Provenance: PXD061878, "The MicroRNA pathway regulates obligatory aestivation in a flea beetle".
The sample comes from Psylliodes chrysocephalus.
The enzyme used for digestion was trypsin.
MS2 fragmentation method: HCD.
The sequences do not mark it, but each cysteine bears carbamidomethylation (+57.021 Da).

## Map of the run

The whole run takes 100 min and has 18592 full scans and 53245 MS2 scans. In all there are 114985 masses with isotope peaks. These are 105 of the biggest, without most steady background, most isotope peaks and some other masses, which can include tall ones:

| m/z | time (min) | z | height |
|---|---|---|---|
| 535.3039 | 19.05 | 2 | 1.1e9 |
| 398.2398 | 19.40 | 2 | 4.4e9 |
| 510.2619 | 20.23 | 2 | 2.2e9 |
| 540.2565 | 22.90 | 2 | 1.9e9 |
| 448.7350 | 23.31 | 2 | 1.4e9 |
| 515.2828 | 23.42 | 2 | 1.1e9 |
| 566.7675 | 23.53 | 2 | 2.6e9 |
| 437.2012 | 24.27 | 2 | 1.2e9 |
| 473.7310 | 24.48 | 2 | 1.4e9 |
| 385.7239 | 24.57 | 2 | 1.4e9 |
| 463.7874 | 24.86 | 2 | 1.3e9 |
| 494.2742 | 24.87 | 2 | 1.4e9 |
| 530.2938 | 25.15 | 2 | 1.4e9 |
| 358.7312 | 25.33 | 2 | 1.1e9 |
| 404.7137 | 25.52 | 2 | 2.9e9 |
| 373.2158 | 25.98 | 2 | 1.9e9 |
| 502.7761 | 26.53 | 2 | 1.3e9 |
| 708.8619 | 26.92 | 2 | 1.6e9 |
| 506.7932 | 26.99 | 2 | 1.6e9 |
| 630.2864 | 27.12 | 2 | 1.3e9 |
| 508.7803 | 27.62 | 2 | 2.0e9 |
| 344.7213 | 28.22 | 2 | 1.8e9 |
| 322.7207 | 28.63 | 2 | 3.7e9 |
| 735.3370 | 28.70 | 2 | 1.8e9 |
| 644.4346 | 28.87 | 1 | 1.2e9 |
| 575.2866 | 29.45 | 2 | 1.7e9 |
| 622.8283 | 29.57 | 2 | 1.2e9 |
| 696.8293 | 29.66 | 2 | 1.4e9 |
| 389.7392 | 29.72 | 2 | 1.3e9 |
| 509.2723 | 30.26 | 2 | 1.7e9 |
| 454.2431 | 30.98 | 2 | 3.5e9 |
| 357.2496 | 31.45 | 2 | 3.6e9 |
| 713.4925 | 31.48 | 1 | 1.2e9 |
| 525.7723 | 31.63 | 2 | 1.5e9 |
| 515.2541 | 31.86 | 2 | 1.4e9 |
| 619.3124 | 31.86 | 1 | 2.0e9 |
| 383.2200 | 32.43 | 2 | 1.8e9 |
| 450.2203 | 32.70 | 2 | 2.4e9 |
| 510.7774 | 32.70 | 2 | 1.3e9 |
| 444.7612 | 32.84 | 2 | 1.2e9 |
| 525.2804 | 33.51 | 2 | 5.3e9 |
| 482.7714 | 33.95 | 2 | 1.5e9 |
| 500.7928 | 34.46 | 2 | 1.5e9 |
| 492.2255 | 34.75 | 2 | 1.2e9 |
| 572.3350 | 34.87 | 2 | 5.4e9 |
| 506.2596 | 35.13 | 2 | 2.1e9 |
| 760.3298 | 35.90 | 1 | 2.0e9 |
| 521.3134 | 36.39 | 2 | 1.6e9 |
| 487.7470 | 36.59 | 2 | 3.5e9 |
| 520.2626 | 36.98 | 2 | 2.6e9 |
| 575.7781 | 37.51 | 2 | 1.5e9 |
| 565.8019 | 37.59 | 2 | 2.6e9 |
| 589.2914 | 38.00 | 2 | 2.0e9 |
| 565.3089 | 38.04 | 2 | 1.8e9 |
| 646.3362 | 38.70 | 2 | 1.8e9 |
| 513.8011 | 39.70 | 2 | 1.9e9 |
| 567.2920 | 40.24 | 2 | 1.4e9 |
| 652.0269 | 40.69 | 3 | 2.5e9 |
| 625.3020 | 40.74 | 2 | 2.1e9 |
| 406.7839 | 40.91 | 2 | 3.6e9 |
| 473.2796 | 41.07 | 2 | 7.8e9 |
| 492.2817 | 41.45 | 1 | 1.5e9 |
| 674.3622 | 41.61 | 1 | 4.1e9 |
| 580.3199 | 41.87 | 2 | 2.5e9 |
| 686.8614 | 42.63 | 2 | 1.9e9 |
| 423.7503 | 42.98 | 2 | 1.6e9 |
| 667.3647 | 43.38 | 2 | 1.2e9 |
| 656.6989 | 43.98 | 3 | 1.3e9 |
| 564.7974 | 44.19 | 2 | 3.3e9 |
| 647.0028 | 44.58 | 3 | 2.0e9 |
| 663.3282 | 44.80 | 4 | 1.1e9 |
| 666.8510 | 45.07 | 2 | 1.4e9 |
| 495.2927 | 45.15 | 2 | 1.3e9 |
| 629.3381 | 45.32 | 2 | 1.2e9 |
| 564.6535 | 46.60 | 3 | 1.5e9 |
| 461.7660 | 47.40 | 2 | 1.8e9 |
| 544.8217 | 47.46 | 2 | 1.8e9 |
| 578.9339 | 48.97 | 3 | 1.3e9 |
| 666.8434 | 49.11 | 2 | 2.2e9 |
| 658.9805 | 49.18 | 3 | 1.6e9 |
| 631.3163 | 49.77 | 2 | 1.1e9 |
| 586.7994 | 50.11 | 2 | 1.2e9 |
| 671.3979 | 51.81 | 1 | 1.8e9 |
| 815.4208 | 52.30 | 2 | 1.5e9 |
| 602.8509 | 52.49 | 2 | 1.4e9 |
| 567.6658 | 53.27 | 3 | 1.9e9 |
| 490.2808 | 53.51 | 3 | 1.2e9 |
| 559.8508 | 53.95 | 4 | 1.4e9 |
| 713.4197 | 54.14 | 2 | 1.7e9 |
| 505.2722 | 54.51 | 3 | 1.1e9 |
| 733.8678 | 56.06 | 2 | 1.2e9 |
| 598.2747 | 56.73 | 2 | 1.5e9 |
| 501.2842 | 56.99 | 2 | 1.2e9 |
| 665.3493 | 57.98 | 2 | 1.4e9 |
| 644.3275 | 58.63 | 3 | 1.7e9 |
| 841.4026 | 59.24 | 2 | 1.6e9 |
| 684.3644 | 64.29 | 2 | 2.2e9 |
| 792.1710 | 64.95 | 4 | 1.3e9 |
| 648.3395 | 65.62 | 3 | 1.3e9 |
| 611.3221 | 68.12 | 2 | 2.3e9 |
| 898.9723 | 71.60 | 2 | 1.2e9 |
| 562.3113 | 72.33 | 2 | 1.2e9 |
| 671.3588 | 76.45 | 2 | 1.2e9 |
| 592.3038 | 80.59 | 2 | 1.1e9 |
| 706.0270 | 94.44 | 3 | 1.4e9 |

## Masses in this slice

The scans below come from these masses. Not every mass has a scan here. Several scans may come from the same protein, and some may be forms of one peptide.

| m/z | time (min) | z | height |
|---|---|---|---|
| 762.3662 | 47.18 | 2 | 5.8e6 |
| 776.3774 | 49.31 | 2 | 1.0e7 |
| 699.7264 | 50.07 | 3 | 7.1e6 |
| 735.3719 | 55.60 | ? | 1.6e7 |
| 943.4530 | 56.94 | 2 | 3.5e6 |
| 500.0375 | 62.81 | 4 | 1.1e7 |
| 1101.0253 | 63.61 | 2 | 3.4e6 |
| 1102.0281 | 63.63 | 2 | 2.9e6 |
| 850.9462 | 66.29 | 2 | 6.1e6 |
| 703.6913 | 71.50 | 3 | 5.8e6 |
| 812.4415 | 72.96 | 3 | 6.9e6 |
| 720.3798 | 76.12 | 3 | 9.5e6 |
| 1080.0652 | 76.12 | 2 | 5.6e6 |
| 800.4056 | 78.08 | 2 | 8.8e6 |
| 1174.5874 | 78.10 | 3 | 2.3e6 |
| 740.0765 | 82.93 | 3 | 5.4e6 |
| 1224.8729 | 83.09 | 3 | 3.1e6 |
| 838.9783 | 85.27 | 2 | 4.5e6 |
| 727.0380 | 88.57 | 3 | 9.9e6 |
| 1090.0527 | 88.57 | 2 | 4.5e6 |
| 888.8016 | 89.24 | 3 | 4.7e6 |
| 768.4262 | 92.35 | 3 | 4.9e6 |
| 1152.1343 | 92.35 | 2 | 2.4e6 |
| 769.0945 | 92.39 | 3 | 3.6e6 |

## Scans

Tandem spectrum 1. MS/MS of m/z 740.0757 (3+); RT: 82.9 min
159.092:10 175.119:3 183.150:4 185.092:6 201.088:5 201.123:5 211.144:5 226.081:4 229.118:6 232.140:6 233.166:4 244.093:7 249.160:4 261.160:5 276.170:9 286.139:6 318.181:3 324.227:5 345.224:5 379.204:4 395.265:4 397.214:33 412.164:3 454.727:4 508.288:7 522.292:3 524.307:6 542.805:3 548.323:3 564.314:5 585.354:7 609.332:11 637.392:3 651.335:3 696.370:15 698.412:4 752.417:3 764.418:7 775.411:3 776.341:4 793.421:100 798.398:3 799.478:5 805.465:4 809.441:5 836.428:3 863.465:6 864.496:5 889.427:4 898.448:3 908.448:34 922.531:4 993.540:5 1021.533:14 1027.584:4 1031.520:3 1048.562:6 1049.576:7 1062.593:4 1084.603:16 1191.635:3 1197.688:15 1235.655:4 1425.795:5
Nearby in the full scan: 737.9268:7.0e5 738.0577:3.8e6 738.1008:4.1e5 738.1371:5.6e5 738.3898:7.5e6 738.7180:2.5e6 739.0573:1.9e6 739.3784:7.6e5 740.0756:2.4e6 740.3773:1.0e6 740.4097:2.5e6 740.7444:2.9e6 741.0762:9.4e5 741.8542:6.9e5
First choice: FKPILAELDGLLDPSTYIGR (near certain)
Protein: Adenylosuccinate lyase (PSYICH_LOCUS4437, A0A9P0CN10)
Ion assignments: 175.119 (y1), 232.140 (y2), 345.224 (y3), 508.288 (y4), 609.332 (y5), 696.370 (y6), 793.421 (y7), 397.214 (y7++), 908.448 (y8), 454.727 (y8++), 1021.533 (y9), 1191.635 (y11), 276.170 (b2), 799.478 (b7), 1027.584 (b9), 1084.603 (b10), 542.805 (b10++), 1197.688 (b11), 1425.795 (b13), 775.411 (y7-H2O), 183.150 (int(PI-CO)), 185.092 (int(PS)), 201.088 (int(AE)), 201.123 (int(LD-CO)), 211.144 (int(PI)), 229.118 (int(LD)), 286.139 (int(LDG)), 324.227 (int(PIL)), 395.265 (int(PILA)), 524.307 (int(PILAE)), 637.392 (int(PILAEL))

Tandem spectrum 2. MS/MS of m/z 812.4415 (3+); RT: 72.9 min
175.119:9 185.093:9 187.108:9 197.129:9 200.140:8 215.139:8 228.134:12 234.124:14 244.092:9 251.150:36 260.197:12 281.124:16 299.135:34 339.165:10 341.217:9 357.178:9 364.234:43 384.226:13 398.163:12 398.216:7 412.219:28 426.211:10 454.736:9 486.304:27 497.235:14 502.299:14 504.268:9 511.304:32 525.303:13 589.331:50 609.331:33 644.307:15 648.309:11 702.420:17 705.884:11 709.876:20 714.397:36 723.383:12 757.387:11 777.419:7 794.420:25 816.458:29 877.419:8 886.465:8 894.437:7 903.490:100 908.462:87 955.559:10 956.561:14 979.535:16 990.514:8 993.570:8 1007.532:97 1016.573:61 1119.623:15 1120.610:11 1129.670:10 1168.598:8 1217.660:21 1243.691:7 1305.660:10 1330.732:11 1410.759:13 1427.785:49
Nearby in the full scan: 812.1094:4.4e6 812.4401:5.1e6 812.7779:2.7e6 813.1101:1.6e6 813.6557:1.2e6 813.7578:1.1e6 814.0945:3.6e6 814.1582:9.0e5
First choice: LHIFPDANVPSNLLSNISNQIK as its M+1 isotope (near certain)
Protein: 39S ribosomal protein L13, mitochondrial (PSYICH_LOCUS9599, A0A9P0CY92)
Ion assignments: 260.197 (y2), 502.299 (y4), 589.331 (y5), 702.420 (y6), 816.458 (y7), 903.490 (y8), 1016.573 (y9), 1243.691 (y11), 1330.732 (y12), 1427.785 (y13), 714.397 (y13++), 251.150 (b2), 364.234 (b3), 511.304 (b4), 723.383 (b6), 794.420 (b7), 908.462 (b8), 454.736 (b8++), 1007.532 (b9), 504.268 (b9++), 1305.660 (b12), 709.876 (b13++), 886.465 (y8-NH3), 1410.759 (y13-NH3), 705.884 (y13-NH3++), 990.514 (b9-NH3), 979.535 (a9), 1217.660 (prec++), 185.093 (int(PS)), 197.129 (int(VP)), 200.140 (int(NL-CO)), 228.134 (int(NL)), 281.124 (int(PSN-H2O)), 299.135 (int(PSN)), 341.217 (int(NLL)), 398.216 (int(HIF)), 412.219 (int(PSNL)), 497.235 (int(PDANV)), 525.303 (int(PSNLL))

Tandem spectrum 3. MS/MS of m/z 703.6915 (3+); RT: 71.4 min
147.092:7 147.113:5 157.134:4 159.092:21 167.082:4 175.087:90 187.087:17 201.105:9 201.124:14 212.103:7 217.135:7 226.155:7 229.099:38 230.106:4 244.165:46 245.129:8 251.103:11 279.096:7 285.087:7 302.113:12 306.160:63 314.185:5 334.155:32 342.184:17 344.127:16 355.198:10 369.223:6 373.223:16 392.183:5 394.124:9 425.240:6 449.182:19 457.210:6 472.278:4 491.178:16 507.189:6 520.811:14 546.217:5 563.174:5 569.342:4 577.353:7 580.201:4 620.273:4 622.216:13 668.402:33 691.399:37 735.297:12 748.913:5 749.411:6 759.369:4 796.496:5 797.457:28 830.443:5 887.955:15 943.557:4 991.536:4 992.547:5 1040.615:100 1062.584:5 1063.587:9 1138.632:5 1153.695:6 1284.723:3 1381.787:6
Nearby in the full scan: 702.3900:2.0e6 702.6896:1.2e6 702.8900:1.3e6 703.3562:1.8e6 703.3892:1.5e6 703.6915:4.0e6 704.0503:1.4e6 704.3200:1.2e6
First choice: FWDYDPMIPFKPVVEPK as its M+1 isotope (near certain)
Protein: Carboxylic ester hydrolase (PSYICH_LOCUS3523, A0A9P0CM68)
Ion assignments: 147.113 (y1), 244.165 (y2), 472.278 (y4), 668.402 (y6), 796.496 (y7), 943.557 (y8), 1040.615 (y9), 520.811 (y9++), 1153.695 (y10), 577.353 (y10++), 1284.723 (y11), 1381.787 (y12), 691.399 (y12++), 748.913 (y13++), 830.443 (y14++), 887.955 (y15++), 334.155 (b2), 449.182 (b3), 226.155 (y2-H2O), 355.198 (y3-H2O), 306.160 (a2), 201.105 (int(PM-CO)), 217.135 (int(PF-CO)), 229.099 (int(PM)), 245.129 (int(PF)), 251.103 (int(DY-CO)), 279.096 (int(DY)), 302.113 (int(WD)), 342.184 (int(PMI)), 344.127 (int(DPM)), 373.223 (int(PFK)), 394.124 (int(DYD)), 425.240 (int(PVVE)), 457.210 (int(DPMI)), 491.178 (int(DYDP)), 507.189 (int(YDPM)), 569.342 (int(PFKPV)), 580.201 (int(WDYD)), 159.092 (imm. W), 749.411 (y13++ isotope)

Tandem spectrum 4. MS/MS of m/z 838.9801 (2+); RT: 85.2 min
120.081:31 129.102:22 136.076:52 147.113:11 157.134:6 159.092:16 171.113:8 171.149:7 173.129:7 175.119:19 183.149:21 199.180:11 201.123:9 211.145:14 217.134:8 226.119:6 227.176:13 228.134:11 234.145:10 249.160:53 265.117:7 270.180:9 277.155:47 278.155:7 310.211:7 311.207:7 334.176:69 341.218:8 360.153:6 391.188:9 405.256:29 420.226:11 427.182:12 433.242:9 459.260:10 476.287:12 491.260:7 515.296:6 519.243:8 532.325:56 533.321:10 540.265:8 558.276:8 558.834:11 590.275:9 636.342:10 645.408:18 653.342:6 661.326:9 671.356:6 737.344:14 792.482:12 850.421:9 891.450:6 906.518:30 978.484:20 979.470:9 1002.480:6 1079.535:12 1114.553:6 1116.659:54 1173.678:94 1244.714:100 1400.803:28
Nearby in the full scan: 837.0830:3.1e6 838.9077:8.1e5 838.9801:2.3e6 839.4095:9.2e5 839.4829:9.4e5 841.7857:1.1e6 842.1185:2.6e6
First choice: YLGVAGPINFLPFLR (near certain)
Protein: Cytochrome P450 (PSYICH_LOCUS2722, A0A9P0CD34)
Ion assignments: 175.119 (y1), 532.325 (y4), 645.408 (y5), 792.482 (y6), 906.518 (y7), 1116.659 (y9), 558.834 (y9++), 1173.678 (y10), 1244.714 (y11), 1400.803 (y13), 277.155 (b2), 334.176 (b3), 433.242 (b4), 515.296 (y4-NH3), 249.160 (a2), 171.113 (int(LG)), 183.149 (int(PI-CO)), 211.145 (int(PI)), 226.119 (int(AGP)), 228.134 (int(IN)), 270.180 (int(LGV)), 341.218 (int(LGVA)), 120.081 (imm. F), 136.076 (imm. Y)

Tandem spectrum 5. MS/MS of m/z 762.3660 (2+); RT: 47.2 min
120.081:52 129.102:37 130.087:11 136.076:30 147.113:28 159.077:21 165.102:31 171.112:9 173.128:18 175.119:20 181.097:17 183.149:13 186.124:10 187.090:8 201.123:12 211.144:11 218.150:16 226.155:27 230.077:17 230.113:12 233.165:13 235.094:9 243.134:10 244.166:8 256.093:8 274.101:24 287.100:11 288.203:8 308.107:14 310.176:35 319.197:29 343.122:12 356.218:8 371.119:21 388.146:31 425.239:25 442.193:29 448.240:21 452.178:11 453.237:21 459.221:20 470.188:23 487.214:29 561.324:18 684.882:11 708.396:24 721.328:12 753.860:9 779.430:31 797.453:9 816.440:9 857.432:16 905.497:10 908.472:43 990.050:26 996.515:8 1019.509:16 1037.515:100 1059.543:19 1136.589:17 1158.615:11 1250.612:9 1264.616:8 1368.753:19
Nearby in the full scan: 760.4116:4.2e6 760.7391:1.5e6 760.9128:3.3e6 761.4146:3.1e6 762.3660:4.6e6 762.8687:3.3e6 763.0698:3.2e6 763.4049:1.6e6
First choice: TGDNVEEAFLETAK (near certain)
Protein: Ras-related protein Rab-14 (PSYICH_LOCUS5984, A0A9P0G9K5)
Ion assignments: 147.113 (y1), 218.150 (y2), 319.197 (y3), 448.240 (y4), 561.324 (y5), 708.396 (y6), 779.430 (y7), 908.472 (y8), 1037.515 (y9), 1136.589 (y10), 159.077 (b2), 274.101 (b3), 388.146 (b4), 487.214 (b5), 129.102 (y1-H2O), 130.087 (y1-NH3), 201.123 (y2-NH3), 1019.509 (y9-H2O), 256.093 (b3-H2O), 371.119 (b4-NH3), 470.188 (b5-NH3), 459.221 (a5), 230.077 (int(DN)), 243.134 (int(LE)), 287.100 (int(GDN)), 120.081 (imm. F)

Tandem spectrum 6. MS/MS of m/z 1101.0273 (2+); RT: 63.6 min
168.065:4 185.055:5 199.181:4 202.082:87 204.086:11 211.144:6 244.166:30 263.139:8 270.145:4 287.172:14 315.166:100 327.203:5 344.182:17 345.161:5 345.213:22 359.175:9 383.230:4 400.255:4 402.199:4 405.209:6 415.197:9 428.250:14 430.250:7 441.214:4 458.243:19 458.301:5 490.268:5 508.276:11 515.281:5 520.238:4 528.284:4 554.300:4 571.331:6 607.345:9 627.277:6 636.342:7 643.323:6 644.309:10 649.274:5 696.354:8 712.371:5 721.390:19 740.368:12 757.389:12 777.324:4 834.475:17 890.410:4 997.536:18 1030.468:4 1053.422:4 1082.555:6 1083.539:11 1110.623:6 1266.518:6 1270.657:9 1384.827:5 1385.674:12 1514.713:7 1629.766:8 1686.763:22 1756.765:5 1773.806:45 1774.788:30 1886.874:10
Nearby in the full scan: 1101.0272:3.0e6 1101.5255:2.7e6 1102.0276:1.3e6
First choice: SNIISGDEDCLYLNVYTPK (near certain)
Protein: Carboxylic ester hydrolase (PSYICH_LOCUS3523, A0A9P0CM68)
Ion assignments: 244.166 (y2), 345.213 (y3), 508.276 (y4), 607.345 (y5), 721.390 (y6), 834.475 (y7), 997.536 (y8), 1110.623 (y9), 1270.657 (y10), 1385.674 (y11), 1514.713 (y12), 1629.766 (y13), 1686.763 (y14), 1773.806 (y15), 1886.874 (y16), 202.082 (b2), 315.166 (b3), 428.250 (b4), 515.281 (b5), 327.203 (y3-H2O), 490.268 (y4-H2O), 1756.765 (y15-NH3), 185.055 (b2-NH3), 554.300 (b6-H2O), 287.172 (a3), 400.255 (a4), 263.139 (int(VY))

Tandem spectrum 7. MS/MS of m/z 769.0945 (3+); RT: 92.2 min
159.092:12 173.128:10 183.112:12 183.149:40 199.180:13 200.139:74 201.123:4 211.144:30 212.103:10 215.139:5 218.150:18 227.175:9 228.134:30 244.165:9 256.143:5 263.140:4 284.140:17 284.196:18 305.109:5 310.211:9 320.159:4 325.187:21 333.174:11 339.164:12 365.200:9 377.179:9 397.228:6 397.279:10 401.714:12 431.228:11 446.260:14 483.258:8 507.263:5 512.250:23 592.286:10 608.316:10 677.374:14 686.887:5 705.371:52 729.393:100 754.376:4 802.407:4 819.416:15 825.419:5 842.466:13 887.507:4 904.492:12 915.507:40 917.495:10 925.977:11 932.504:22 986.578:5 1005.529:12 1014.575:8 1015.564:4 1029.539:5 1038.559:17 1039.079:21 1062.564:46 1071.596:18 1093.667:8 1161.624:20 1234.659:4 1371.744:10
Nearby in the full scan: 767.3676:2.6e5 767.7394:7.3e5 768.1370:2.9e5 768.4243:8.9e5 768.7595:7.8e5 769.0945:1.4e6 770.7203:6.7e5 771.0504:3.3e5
First choice: NLPPGPWGLPIVGYLPWLDAK as its M+2 isotope (near certain)
Protein: Cytochrome P450 (PSYICH_LOCUS2722, A0A9P0CD34)
Ion assignments: 218.150 (y2), 333.174 (y3), 446.260 (y4), 729.393 (y6), 365.200 (y6++), 842.466 (y7), 1005.529 (y8), 1062.564 (y9), 1161.624 (y10), 1371.744 (y12), 1038.559 (y19++), 228.134 (b2), 325.187 (b3), 819.416 (b8), 932.504 (b9), 1029.539 (b10), 201.123 (y2-NH3), 677.374 (y12-H2O++), 904.492 (y16-NH3++), 200.139 (a2), 183.149 (int(LP-CO)), 211.144 (int(LP)), 256.143 (int(PW-CO)), 284.140 (int(PW)), 310.211 (int(PIV)), 320.159 (int(VGY)), 431.228 (int(GYLP)), 512.250 (int(PWLD)), 592.286 (int(PPGPWG)), 608.316 (int(PGPWGL)), 159.092 (imm. W)

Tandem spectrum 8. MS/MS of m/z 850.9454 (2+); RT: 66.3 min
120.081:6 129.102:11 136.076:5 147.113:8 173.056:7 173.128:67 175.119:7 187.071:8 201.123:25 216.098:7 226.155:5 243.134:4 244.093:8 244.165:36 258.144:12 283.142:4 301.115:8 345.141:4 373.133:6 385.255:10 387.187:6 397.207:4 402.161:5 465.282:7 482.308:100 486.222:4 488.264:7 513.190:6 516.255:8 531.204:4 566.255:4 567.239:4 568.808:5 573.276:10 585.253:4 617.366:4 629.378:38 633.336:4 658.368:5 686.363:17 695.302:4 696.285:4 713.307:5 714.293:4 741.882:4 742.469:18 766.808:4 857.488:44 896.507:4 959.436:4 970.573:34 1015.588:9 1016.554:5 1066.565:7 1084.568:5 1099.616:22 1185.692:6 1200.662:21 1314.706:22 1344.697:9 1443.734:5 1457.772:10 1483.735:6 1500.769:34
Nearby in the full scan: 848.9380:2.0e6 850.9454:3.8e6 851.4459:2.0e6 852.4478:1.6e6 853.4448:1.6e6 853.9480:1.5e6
First choice: TVGENTEIDIFPPLR (near certain)
Protein: Cytochrome P450 (PSYICH_LOCUS2722, A0A9P0CD34)
Ion assignments: 175.119 (y1), 385.255 (y3), 482.308 (y4), 629.378 (y5), 857.488 (y7), 970.573 (y8), 1099.616 (y9), 1200.662 (y10), 1314.706 (y11), 1500.769 (y13), 201.123 (b2), 258.144 (b3), 387.187 (b4), 959.436 (b9), 465.282 (y4-NH3), 1483.735 (y13-NH3), 741.882 (y13-H2O++), 585.253 (b6-NH3), 713.307 (b7-H2O), 714.293 (b7-NH3), 173.128 (a2), 187.071 (int(GE)), 216.098 (int(NT)), 243.134 (int(EI)), 244.093 (int(EN)), 301.115 (int(GEN)), 345.141 (int(ENT)), 402.161 (int(GENT)), 120.081 (imm. F)

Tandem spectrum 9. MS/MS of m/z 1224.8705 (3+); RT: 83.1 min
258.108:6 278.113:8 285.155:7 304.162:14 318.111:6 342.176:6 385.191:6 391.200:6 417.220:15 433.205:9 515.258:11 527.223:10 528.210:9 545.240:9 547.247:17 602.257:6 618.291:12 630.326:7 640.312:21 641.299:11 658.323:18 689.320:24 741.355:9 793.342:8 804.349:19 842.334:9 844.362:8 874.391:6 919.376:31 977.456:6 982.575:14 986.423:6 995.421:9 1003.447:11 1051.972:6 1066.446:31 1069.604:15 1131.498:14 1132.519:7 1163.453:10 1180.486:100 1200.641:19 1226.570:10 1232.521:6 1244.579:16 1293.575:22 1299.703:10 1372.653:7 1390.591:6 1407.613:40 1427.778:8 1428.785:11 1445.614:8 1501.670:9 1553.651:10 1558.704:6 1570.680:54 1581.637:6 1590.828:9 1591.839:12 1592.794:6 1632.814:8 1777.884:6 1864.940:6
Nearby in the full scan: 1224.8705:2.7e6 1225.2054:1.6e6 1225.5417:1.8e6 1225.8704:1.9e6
First choice: EMGLNITDEQIQEMENNIYNINFDDAANEER (near certain)
Protein: Adenylosuccinate lyase (PSYICH_LOCUS4437, A0A9P0CN10)
Ion assignments: 304.162 (y2), 433.205 (y3), 547.247 (y4), 618.291 (y5), 689.320 (y6), 804.349 (y7), 919.376 (y8), 1066.446 (y9), 1180.486 (y10), 1293.575 (y11), 1407.613 (y12), 1570.680 (y13), 318.111 (b3), 545.240 (b5), 658.323 (b6), 874.391 (b8), 1003.447 (b9), 1131.498 (b10), 1244.579 (b11), 1372.653 (b12), 1501.670 (b13), 1163.453 (y10-NH3), 1390.591 (y12-NH3), 1553.651 (y13-NH3), 527.223 (b5-H2O), 528.210 (b5-NH3), 640.312 (b6-H2O), 641.299 (b6-NH3), 741.355 (b7-H2O), 986.423 (b9-NH3), 1226.570 (b11-H2O), 630.326 (a6), 258.108 (int(EQ)), 278.113 (int(YN)), 285.155 (int(GLN)), 342.176 (int(NNI)), 391.200 (int(NIY))

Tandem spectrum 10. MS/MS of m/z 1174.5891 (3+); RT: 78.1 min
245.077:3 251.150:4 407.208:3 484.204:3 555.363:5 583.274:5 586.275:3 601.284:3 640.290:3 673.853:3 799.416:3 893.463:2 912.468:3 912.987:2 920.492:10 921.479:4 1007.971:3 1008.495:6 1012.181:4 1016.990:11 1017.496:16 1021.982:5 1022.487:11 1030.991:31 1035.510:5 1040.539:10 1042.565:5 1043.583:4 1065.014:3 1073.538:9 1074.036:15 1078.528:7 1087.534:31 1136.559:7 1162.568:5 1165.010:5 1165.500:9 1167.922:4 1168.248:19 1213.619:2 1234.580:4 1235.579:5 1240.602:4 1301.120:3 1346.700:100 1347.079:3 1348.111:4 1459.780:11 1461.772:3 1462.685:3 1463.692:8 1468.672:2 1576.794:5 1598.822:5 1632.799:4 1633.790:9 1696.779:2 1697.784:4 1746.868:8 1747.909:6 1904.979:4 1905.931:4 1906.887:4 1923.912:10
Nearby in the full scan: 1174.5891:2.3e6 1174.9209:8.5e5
First choice: ELEDVLQGRPPSMEDLNHLPLTDASILETMR as its M+2 isotope (very likely)
Protein: Cytochrome P450 (PSYICH_LOCUS2722, A0A9P0CD34)
Ion assignments: 407.208 (y3), 920.492 (y8), 1035.510 (y9), 1136.559 (y10), 1346.700 (y12), 673.853 (y12++), 1459.780 (y13), 1240.602 (y22++), 586.275 (b5), 1040.539 (b9), 1696.779 (b15), 1923.912 (b17), 1030.991 (b18++), 1087.534 (b19++), 1017.496 (y9-H2O), 1905.931 (b17-H2O), 1906.887 (b17-NH3), 1021.982 (b18-H2O++), 1022.487 (b18-NH3++), 1078.528 (b19-H2O++), 1167.922 (prec-H2O+++), 1168.248 (prec-NH3+++), 245.077 (int(ED)), 251.150 (int(HL)), 1697.784 (b15 isotope)

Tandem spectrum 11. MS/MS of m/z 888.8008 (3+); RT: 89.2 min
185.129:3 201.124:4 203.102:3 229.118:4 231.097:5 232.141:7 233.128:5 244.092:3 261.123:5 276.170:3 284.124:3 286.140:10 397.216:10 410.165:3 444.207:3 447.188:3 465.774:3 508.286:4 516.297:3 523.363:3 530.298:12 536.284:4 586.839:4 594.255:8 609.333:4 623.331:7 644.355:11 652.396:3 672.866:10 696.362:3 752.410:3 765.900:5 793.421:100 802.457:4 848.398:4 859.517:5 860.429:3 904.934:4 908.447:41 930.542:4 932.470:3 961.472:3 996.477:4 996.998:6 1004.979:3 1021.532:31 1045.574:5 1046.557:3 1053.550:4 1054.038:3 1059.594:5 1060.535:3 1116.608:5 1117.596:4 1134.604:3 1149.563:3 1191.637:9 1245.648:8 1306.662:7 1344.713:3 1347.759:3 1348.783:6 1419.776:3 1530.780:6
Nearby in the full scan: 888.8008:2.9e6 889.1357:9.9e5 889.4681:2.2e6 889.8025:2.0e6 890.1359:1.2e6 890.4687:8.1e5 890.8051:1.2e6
Compared with scan 1, this peptide measures about 446.18 Da heavier. Shared peaks include scan 1's y4, y5, y6, y7, y7++, y8, y9 and y11. Shifted by that mass, divided by the ion's charge: that scan's b7 to 1245.648 (b11 here), b10 to 1530.780 (b14 here), b10++ to 765.900 (b14++ here).
First choice: ADPYFKPILAELDGLLDPSTYIGR (near certain)
Protein: Adenylosuccinate lyase (PSYICH_LOCUS4437, A0A9P0CN10)
Ion assignments: 232.141 (y2), 508.286 (y4), 609.333 (y5), 696.362 (y6), 793.421 (y7), 397.216 (y7++), 908.447 (y8), 1021.532 (y9), 1134.604 (y10), 1191.637 (y11), 1306.662 (y12), 284.124 (b3), 447.188 (b4), 594.255 (b5), 1045.574 (b9), 1116.608 (b10), 1245.648 (b11), 623.331 (b11++), 1530.780 (b14), 765.900 (b14++), 1117.596 (y10-NH3), 185.129 (int(LA)), 201.124 (int(LD-CO)), 229.118 (int(LD)), 233.128 (int(PY-CO)), 261.123 (int(PY)), 276.170 (int(FK)), 286.140 (int(LDG)), 536.284 (int(PYFK))

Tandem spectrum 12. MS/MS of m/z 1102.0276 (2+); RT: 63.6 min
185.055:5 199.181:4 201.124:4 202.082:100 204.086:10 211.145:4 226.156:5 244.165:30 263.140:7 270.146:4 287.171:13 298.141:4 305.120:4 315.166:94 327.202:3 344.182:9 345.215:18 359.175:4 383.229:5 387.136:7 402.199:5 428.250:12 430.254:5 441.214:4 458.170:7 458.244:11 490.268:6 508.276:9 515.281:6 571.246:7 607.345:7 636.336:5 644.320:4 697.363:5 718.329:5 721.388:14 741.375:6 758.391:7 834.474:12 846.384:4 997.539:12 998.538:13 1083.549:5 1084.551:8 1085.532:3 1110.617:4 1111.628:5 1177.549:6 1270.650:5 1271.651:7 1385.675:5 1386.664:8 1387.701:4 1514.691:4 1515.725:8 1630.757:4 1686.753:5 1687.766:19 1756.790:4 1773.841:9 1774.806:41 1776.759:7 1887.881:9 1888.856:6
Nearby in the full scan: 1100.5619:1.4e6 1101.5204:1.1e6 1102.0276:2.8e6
First choice: SNIISGDEDCLYLNVYTPK as its M+2 isotope (near certain)
Protein: Carboxylic ester hydrolase (PSYICH_LOCUS3523, A0A9P0CM68)
Ion assignments: 244.165 (y2), 345.215 (y3), 508.276 (y4), 607.345 (y5), 721.388 (y6), 834.474 (y7), 997.539 (y8), 1110.617 (y9), 1270.650 (y10), 1385.675 (y11), 1686.753 (y14), 202.082 (b2), 315.166 (b3), 428.250 (b4), 515.281 (b5), 226.156 (y2-H2O), 327.202 (y3-H2O), 490.268 (y4-H2O), 185.055 (b2-NH3), 298.141 (b3-NH3), 287.171 (a3), 201.124 (int(IS)), 263.140 (int(VY)), 998.538 (y8 isotope), 1111.628 (y9 isotope), 1271.651 (y10 isotope), 1687.766 (y14 isotope)

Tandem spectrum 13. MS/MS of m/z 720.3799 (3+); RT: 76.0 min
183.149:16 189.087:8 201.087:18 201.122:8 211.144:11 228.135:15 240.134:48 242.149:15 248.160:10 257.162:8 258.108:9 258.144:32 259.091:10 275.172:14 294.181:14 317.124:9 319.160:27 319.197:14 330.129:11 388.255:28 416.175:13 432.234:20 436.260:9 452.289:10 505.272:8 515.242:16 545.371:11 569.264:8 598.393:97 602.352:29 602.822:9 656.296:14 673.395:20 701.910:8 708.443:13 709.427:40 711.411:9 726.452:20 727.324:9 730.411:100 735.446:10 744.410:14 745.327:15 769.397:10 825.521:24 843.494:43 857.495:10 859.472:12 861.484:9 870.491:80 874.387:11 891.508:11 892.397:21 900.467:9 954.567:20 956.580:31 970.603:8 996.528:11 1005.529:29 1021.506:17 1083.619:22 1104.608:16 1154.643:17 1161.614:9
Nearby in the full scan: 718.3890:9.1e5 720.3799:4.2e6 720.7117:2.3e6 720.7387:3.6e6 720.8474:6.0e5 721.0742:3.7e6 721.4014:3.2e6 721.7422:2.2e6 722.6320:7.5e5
First choice: ASEQVTEFLAEEVQPILQK (near certain)
Protein: Adenylosuccinate lyase (PSYICH_LOCUS4437, A0A9P0CN10)
Ion assignments: 275.172 (y2), 388.255 (y3), 598.393 (y5), 726.452 (y6), 825.521 (y7), 954.567 (y8), 1083.619 (y9), 1154.643 (y10), 416.175 (b4), 515.242 (b5), 745.327 (b7), 892.397 (b8), 257.162 (y2-H2O), 258.144 (y2-NH3), 709.427 (y6-NH3), 727.324 (b7-H2O), 874.387 (b8-H2O), 330.129 (int(AEE)), 452.289 (int(QPIL))

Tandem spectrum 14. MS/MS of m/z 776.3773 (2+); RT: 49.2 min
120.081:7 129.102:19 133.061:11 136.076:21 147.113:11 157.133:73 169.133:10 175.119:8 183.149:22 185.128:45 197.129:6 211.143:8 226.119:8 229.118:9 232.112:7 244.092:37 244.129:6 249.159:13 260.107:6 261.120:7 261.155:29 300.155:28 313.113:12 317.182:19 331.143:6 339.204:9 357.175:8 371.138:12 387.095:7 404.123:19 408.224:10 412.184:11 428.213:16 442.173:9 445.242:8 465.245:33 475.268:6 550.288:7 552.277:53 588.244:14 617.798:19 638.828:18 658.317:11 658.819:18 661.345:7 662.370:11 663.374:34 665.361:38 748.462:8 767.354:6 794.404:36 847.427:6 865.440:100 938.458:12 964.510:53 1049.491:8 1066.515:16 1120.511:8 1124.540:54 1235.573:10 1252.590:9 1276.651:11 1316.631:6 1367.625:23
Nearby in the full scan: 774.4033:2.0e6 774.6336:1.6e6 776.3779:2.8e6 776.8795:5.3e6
First choice: ALDQCVAELSGFNK (near certain)
Protein: Adenylosuccinate lyase (PSYICH_LOCUS4437, A0A9P0CN10)
Ion assignments: 147.113 (y1), 261.155 (y2), 408.224 (y3), 465.245 (y4), 552.277 (y5), 665.361 (y6), 794.404 (y7), 865.440 (y8), 964.510 (y9), 1124.540 (y10), 1252.590 (y11), 1367.625 (y12), 185.128 (b2), 300.155 (b3), 428.213 (b4), 588.244 (b5), 129.102 (y1-H2O), 244.129 (y2-NH3), 847.427 (y8-H2O), 1235.573 (y11-NH3), 617.798 (y11-H2O++), 157.133 (a2), 229.118 (int(LD)), 232.112 (int(CV-CO)), 244.092 (int(DQ)), 260.107 (int(CV)), 331.143 (int(CVA)), 357.175 (int(LDQ)), 404.123 (int(DQC)), 120.081 (imm. F)

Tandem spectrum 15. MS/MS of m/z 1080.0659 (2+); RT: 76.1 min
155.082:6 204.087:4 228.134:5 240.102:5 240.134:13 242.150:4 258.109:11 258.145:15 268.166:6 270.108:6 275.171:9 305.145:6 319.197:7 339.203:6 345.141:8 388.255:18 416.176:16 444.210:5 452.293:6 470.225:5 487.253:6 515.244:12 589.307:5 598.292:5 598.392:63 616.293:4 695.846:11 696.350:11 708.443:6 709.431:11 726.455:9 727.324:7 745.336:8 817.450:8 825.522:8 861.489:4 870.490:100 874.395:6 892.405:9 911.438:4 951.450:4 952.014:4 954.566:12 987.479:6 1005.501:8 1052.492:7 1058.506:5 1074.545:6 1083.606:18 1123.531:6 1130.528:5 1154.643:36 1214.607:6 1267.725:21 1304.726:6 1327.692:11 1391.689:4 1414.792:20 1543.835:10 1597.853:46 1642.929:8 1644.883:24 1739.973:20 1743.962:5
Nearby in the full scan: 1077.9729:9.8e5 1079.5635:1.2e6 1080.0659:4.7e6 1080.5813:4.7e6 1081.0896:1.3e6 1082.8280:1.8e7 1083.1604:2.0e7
Same neutral mass as scan 13, in a different charge state and at about the same time. Shared peaks include scan 13's y2, y3, y5, y6, y7, y8, y9 and y10.
First choice: ASEQVTEFLAEEVQPILQK (near certain)
Protein: Adenylosuccinate lyase (PSYICH_LOCUS4437, A0A9P0CN10)
Ion assignments: 275.171 (y2), 388.255 (y3), 598.392 (y5), 726.455 (y6), 825.522 (y7), 954.566 (y8), 1083.606 (y9), 1154.643 (y10), 1267.725 (y11), 1414.792 (y12), 1543.835 (y13), 1644.883 (y14), 1743.962 (y15), 416.176 (b4), 515.244 (b5), 616.293 (b6), 745.336 (b7), 892.405 (b8), 258.145 (y2-NH3), 709.431 (y6-NH3), 270.108 (b3-H2O), 727.324 (b7-H2O), 874.395 (b8-H2O), 987.479 (b9-H2O), 1058.506 (b10-H2O), 487.253 (a5), 228.134 (int(QV)), 242.150 (int(LQ)), 258.109 (int(EQ)), 339.203 (int(QPI)), 345.141 (int(SEQ)), 444.210 (int(SEQV))
Looks chimeric with: GSIYPPLQSIVNCSVIIATK, charge 2, m/z 1080.59; its peaks: 319.197 (y3), 1304.726 (y12), 1642.929 (y15), 1739.973 (y16)

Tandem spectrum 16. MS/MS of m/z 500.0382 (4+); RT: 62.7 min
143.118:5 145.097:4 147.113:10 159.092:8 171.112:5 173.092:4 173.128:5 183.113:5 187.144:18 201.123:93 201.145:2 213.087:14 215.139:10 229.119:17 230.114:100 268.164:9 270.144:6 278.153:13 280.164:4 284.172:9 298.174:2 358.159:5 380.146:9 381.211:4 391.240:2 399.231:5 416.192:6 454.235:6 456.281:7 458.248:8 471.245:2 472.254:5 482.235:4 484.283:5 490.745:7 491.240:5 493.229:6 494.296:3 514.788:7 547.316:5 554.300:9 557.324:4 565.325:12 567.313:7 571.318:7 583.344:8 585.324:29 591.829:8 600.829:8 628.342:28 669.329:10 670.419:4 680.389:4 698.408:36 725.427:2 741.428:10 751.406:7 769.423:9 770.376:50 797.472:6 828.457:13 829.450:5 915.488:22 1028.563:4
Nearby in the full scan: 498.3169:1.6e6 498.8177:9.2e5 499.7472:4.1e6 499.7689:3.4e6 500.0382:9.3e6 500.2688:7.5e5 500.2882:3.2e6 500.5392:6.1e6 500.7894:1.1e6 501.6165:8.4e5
First choice: KVDLEIVATLSSLGSSIHK (near certain)
Protein: Adenylosuccinate lyase (PSYICH_LOCUS4437, A0A9P0CN10)
Ion assignments: 147.113 (y1), 284.172 (y2), 484.283 (y4), 571.318 (y5), 628.342 (y6), 741.428 (y7), 828.457 (y8), 915.488 (y9), 458.248 (y9++), 1028.563 (y10), 514.788 (y10++), 600.829 (y12++), 456.281 (b4), 585.324 (b5), 698.408 (b6), 797.472 (b7), 554.300 (y5-NH3), 591.829 (y12-H2O++), 567.313 (b5-H2O), 680.389 (b6-H2O), 358.159 (int(DLE)), 471.245 (int(DLEI))

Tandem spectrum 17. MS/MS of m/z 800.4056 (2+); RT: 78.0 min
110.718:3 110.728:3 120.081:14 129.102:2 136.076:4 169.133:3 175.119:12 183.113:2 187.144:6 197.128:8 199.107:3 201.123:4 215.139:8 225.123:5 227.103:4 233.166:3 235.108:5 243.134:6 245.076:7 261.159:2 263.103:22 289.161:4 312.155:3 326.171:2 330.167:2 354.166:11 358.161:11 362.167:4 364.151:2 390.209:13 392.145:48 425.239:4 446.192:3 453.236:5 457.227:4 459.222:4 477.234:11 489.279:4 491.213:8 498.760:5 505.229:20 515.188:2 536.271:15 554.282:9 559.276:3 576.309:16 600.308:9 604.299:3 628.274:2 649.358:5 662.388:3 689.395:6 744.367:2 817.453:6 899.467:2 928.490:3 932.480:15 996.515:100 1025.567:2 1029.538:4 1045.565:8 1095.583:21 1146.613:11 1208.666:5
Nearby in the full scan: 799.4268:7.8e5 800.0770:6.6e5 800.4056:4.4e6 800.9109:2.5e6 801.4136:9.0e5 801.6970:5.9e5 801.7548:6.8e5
First choice: FDEIVPVSLFYDR (near certain)
Protein: Carboxylic ester hydrolase (PSYICH_LOCUS3523, A0A9P0CM68)
Ion assignments: 175.119 (y1), 899.467 (y7), 996.515 (y8), 498.760 (y8++), 1095.583 (y9), 1208.666 (y10), 263.103 (b2), 392.145 (b3), 505.229 (b4), 604.299 (b5), 235.108 (a2), 364.151 (a3), 477.234 (a4), 169.133 (int(VP-CO)), 183.113 (int(SL-H2O)), 197.128 (int(VP)), 201.123 (int(SL)), 215.139 (int(EI-CO)), 225.123 (int(EI-H2O)), 233.166 (int(LF-CO)), 243.134 (int(EI)), 245.076 (int(DE)), 261.159 (int(LF)), 358.161 (int(DEI)), 457.227 (int(DEIV)), 120.081 (imm. F), 136.076 (imm. Y)

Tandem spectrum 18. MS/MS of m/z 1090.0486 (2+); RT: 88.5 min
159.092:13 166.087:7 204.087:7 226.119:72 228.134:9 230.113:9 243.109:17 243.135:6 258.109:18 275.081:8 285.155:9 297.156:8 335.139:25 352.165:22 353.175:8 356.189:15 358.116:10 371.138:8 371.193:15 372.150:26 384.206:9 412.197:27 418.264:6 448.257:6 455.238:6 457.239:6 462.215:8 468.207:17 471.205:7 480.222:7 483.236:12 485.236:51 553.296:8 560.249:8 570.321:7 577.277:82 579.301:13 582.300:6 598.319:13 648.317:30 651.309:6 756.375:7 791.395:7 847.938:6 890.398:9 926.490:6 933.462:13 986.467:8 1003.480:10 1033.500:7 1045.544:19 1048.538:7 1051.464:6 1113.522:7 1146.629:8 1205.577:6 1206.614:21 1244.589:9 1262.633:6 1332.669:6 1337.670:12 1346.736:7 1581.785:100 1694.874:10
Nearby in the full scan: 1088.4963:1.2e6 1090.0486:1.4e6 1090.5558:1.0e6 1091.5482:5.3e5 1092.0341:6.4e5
First choice: INQELPFMSAENLIMAMVK (near certain)
Protein: Adenylosuccinate lyase (PSYICH_LOCUS4437, A0A9P0CN10)
Ion assignments: 448.257 (y4), 579.301 (y5), 1048.538 (y9), 1206.614 (y11), 1337.670 (y12), 1581.785 (y14), 791.395 (y14++), 1694.874 (y15), 847.938 (y15++), 1033.500 (y18++), 228.134 (b2), 356.189 (b3), 485.236 (b4), 598.319 (b5), 468.207 (b4-NH3), 1113.522 (b10-H2O), 457.239 (a4), 570.321 (a5), 371.193 (int(QEL)), 372.150 (int(NQE))

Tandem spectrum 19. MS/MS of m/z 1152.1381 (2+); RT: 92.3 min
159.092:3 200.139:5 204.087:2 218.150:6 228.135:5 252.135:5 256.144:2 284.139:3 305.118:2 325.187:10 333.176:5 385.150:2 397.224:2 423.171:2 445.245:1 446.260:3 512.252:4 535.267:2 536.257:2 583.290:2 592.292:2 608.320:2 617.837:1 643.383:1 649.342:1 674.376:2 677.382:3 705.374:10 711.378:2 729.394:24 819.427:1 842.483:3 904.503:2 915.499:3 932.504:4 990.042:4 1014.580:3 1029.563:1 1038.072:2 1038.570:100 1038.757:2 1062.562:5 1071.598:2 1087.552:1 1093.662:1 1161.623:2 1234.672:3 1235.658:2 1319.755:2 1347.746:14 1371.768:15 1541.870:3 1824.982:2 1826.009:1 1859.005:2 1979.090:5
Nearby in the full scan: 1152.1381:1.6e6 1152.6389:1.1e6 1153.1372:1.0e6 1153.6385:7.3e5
First choice: NLPPGPWGLPIVGYLPWLDAK (near certain)
Protein: Cytochrome P450 (PSYICH_LOCUS2722, A0A9P0CD34)
Ion assignments: 218.150 (y2), 333.176 (y3), 446.260 (y4), 729.394 (y6), 842.483 (y7), 1062.562 (y9), 1161.623 (y10), 1371.768 (y12), 1541.870 (y14), 1979.090 (y18), 990.042 (y18++), 1038.570 (y19++), 228.135 (b2), 325.187 (b3), 932.504 (b9), 1029.563 (b10), 711.378 (y6-H2O), 677.382 (y12-H2O++), 904.503 (y16-NH3++), 200.139 (a2), 252.135 (int(PPG)), 256.144 (int(PW-CO)), 284.139 (int(PW)), 397.224 (int(LPW)), 512.252 (int(PWLD)), 535.267 (int(PPGPW)), 583.290 (int(PWLDA)), 592.292 (int(PPGPWG)), 608.320 (int(PGPWGL)), 643.383 (int(PIVGYL)), 159.092 (imm. W)

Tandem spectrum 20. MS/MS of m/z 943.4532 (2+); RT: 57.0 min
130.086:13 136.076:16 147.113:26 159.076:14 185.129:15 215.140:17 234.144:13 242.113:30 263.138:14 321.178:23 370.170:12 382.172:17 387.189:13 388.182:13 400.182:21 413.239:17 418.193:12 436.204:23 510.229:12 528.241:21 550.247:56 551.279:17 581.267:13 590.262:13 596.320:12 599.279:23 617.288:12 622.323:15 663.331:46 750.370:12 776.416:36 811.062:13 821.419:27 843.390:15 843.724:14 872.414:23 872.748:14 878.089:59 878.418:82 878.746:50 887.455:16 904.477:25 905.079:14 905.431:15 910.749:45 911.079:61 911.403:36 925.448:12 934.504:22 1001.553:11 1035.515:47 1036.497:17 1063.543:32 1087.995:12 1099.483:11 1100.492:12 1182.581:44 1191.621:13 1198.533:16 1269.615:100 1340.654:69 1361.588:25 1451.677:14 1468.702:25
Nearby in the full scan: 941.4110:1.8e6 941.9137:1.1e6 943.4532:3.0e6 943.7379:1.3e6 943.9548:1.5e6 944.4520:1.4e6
First choice: GTTGTQASFMQLLNDSSK (near certain)
Protein: Adenylosuccinate lyase (PSYICH_LOCUS4437, A0A9P0CN10)
Ion assignments: 147.113 (y1), 234.144 (y2), 321.178 (y3), 436.204 (y4), 550.247 (y5), 663.331 (y6), 776.416 (y7), 904.477 (y8), 1035.515 (y9), 1182.581 (y10), 1269.615 (y11), 1340.654 (y12), 1468.702 (y13), 159.076 (b2), 418.193 (b5), 617.288 (b7), 130.086 (y1-NH3), 887.455 (y8-NH3), 1451.677 (y13-NH3), 242.113 (b3-H2O), 400.182 (b5-H2O), 528.241 (b6-H2O), 599.279 (b7-H2O), 388.182 (int(TGTQ))

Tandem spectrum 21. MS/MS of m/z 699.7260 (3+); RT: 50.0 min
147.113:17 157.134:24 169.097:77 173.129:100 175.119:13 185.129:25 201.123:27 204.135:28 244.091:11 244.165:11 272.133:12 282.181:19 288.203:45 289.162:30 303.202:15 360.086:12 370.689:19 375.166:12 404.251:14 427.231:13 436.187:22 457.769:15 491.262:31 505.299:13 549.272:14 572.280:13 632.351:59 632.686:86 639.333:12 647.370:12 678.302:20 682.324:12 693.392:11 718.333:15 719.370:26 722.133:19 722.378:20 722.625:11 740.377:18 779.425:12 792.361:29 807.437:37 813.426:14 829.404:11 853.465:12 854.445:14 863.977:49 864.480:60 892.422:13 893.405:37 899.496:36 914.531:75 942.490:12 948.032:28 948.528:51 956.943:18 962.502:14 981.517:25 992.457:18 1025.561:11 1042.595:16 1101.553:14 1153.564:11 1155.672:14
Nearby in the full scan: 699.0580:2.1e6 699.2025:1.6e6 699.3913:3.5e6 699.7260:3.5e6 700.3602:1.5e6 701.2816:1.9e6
First choice: SLPALGYTHLQPAQLTTVGK as its M+2 isotope (near certain)
Protein: Adenylosuccinate lyase (PSYICH_LOCUS4437, A0A9P0CN10)
Ion assignments: 147.113 (y1), 204.135 (y2), 303.202 (y3), 404.251 (y4), 505.299 (y5), 914.531 (y9), 457.769 (y9++), 1042.595 (y10), 1155.672 (y11), 807.437 (y15++), 863.977 (y16++), 899.496 (y17++), 948.032 (y18++), 632.351 (y18+++), 201.123 (b2), 1025.561 (y10-NH3), 173.129 (a2), 282.181 (int(LPA)), 632.686 (y18+++ isotope), 864.480 (y16++ isotope), 948.528 (y18++ isotope)

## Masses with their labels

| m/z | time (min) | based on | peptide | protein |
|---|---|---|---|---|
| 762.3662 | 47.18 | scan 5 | TGDNVEEAFLETAK | Ras-related protein Rab-14 (A0A9P0G9K5) |
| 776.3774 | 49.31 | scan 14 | ALDQCVAELSGFNK | Adenylosuccinate lyase (A0A9P0CN10) |
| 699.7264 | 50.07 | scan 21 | SLPALGYTHLQPAQLTTVGK as its M+2 isotope | Adenylosuccinate lyase (A0A9P0CN10) |
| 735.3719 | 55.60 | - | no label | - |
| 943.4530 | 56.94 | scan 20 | GTTGTQASFMQLLNDSSK | Adenylosuccinate lyase (A0A9P0CN10) |
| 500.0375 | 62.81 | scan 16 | KVDLEIVATLSSLGSSIHK | Adenylosuccinate lyase (A0A9P0CN10) |
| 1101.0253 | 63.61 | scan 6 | SNIISGDEDCLYLNVYTPK | Carboxylic ester hydrolase (A0A9P0CM68) |
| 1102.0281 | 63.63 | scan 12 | SNIISGDEDCLYLNVYTPK as its M+2 isotope | Carboxylic ester hydrolase (A0A9P0CM68) |
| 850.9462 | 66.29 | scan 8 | TVGENTEIDIFPPLR | Cytochrome P450 (A0A9P0CD34) |
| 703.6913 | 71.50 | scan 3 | FWDYDPMIPFKPVVEPK as its M+1 isotope | Carboxylic ester hydrolase (A0A9P0CM68) |
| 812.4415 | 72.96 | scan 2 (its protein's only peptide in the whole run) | LHIFPDANVPSNLLSNISNQIK as its M+1 isotope | 39S ribosomal protein L13, mitochondrial (A0A9P0CY92) (rests on one peptide) |
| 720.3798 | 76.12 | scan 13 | ASEQVTEFLAEEVQPILQK | Adenylosuccinate lyase (A0A9P0CN10) |
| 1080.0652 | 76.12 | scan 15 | ASEQVTEFLAEEVQPILQK | Adenylosuccinate lyase (A0A9P0CN10) |
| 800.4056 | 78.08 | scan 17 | FDEIVPVSLFYDR | Carboxylic ester hydrolase (A0A9P0CM68) |
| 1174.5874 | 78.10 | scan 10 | ELEDVLQGRPPSMEDLNHLPLTDASILETMR as its M+2 isotope | Cytochrome P450 (A0A9P0CD34) |
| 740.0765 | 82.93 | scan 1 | FKPILAELDGLLDPSTYIGR | Adenylosuccinate lyase (A0A9P0CN10) |
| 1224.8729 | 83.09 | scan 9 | EMGLNITDEQIQEMENNIYNINFDDAANEER | Adenylosuccinate lyase (A0A9P0CN10) |
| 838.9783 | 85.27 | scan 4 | YLGVAGPINFLPFLR | Cytochrome P450 (A0A9P0CD34) |
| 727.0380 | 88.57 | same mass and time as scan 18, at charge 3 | INQELPFMSAENLIMAMVK | Adenylosuccinate lyase (A0A9P0CN10) |
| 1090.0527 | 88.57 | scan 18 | INQELPFMSAENLIMAMVK | Adenylosuccinate lyase (A0A9P0CN10) |
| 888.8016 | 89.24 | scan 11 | ADPYFKPILAELDGLLDPSTYIGR | Adenylosuccinate lyase (A0A9P0CN10) |
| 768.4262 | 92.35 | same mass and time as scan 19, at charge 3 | NLPPGPWGLPIVGYLPWLDAK | Cytochrome P450 (A0A9P0CD34) |
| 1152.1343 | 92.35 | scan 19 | NLPPGPWGLPIVGYLPWLDAK | Cytochrome P450 (A0A9P0CD34) |
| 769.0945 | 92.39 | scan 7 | NLPPGPWGLPIVGYLPWLDAK as its M+2 isotope | Cytochrome P450 (A0A9P0CD34) |

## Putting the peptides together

- Scans 1, 9, 11, 13, 14, 15, 16, 18, 20 and 21: 9 peptides of Adenylosuccinate lyase (PSYICH_LOCUS4437, A0A9P0CN10). These scans cover residues 53-83, 152-171, 201-218, 221-234, 246-264, 373-391 and 429-471 of its 486 residues.
- Scans 3, 6, 12 and 17: 3 peptides of Carboxylic ester hydrolase (PSYICH_LOCUS3523, A0A9P0CM68). These scans cover residues 95-113, 294-310 and 364-376 of its 569 residues.
- Scans 4, 7, 8, 10 and 19: 4 peptides of Cytochrome P450 (PSYICH_LOCUS2722, A0A9P0CD34). These scans cover residues 39-59, 172-186, 222-236 and 350-380 of its 515 residues.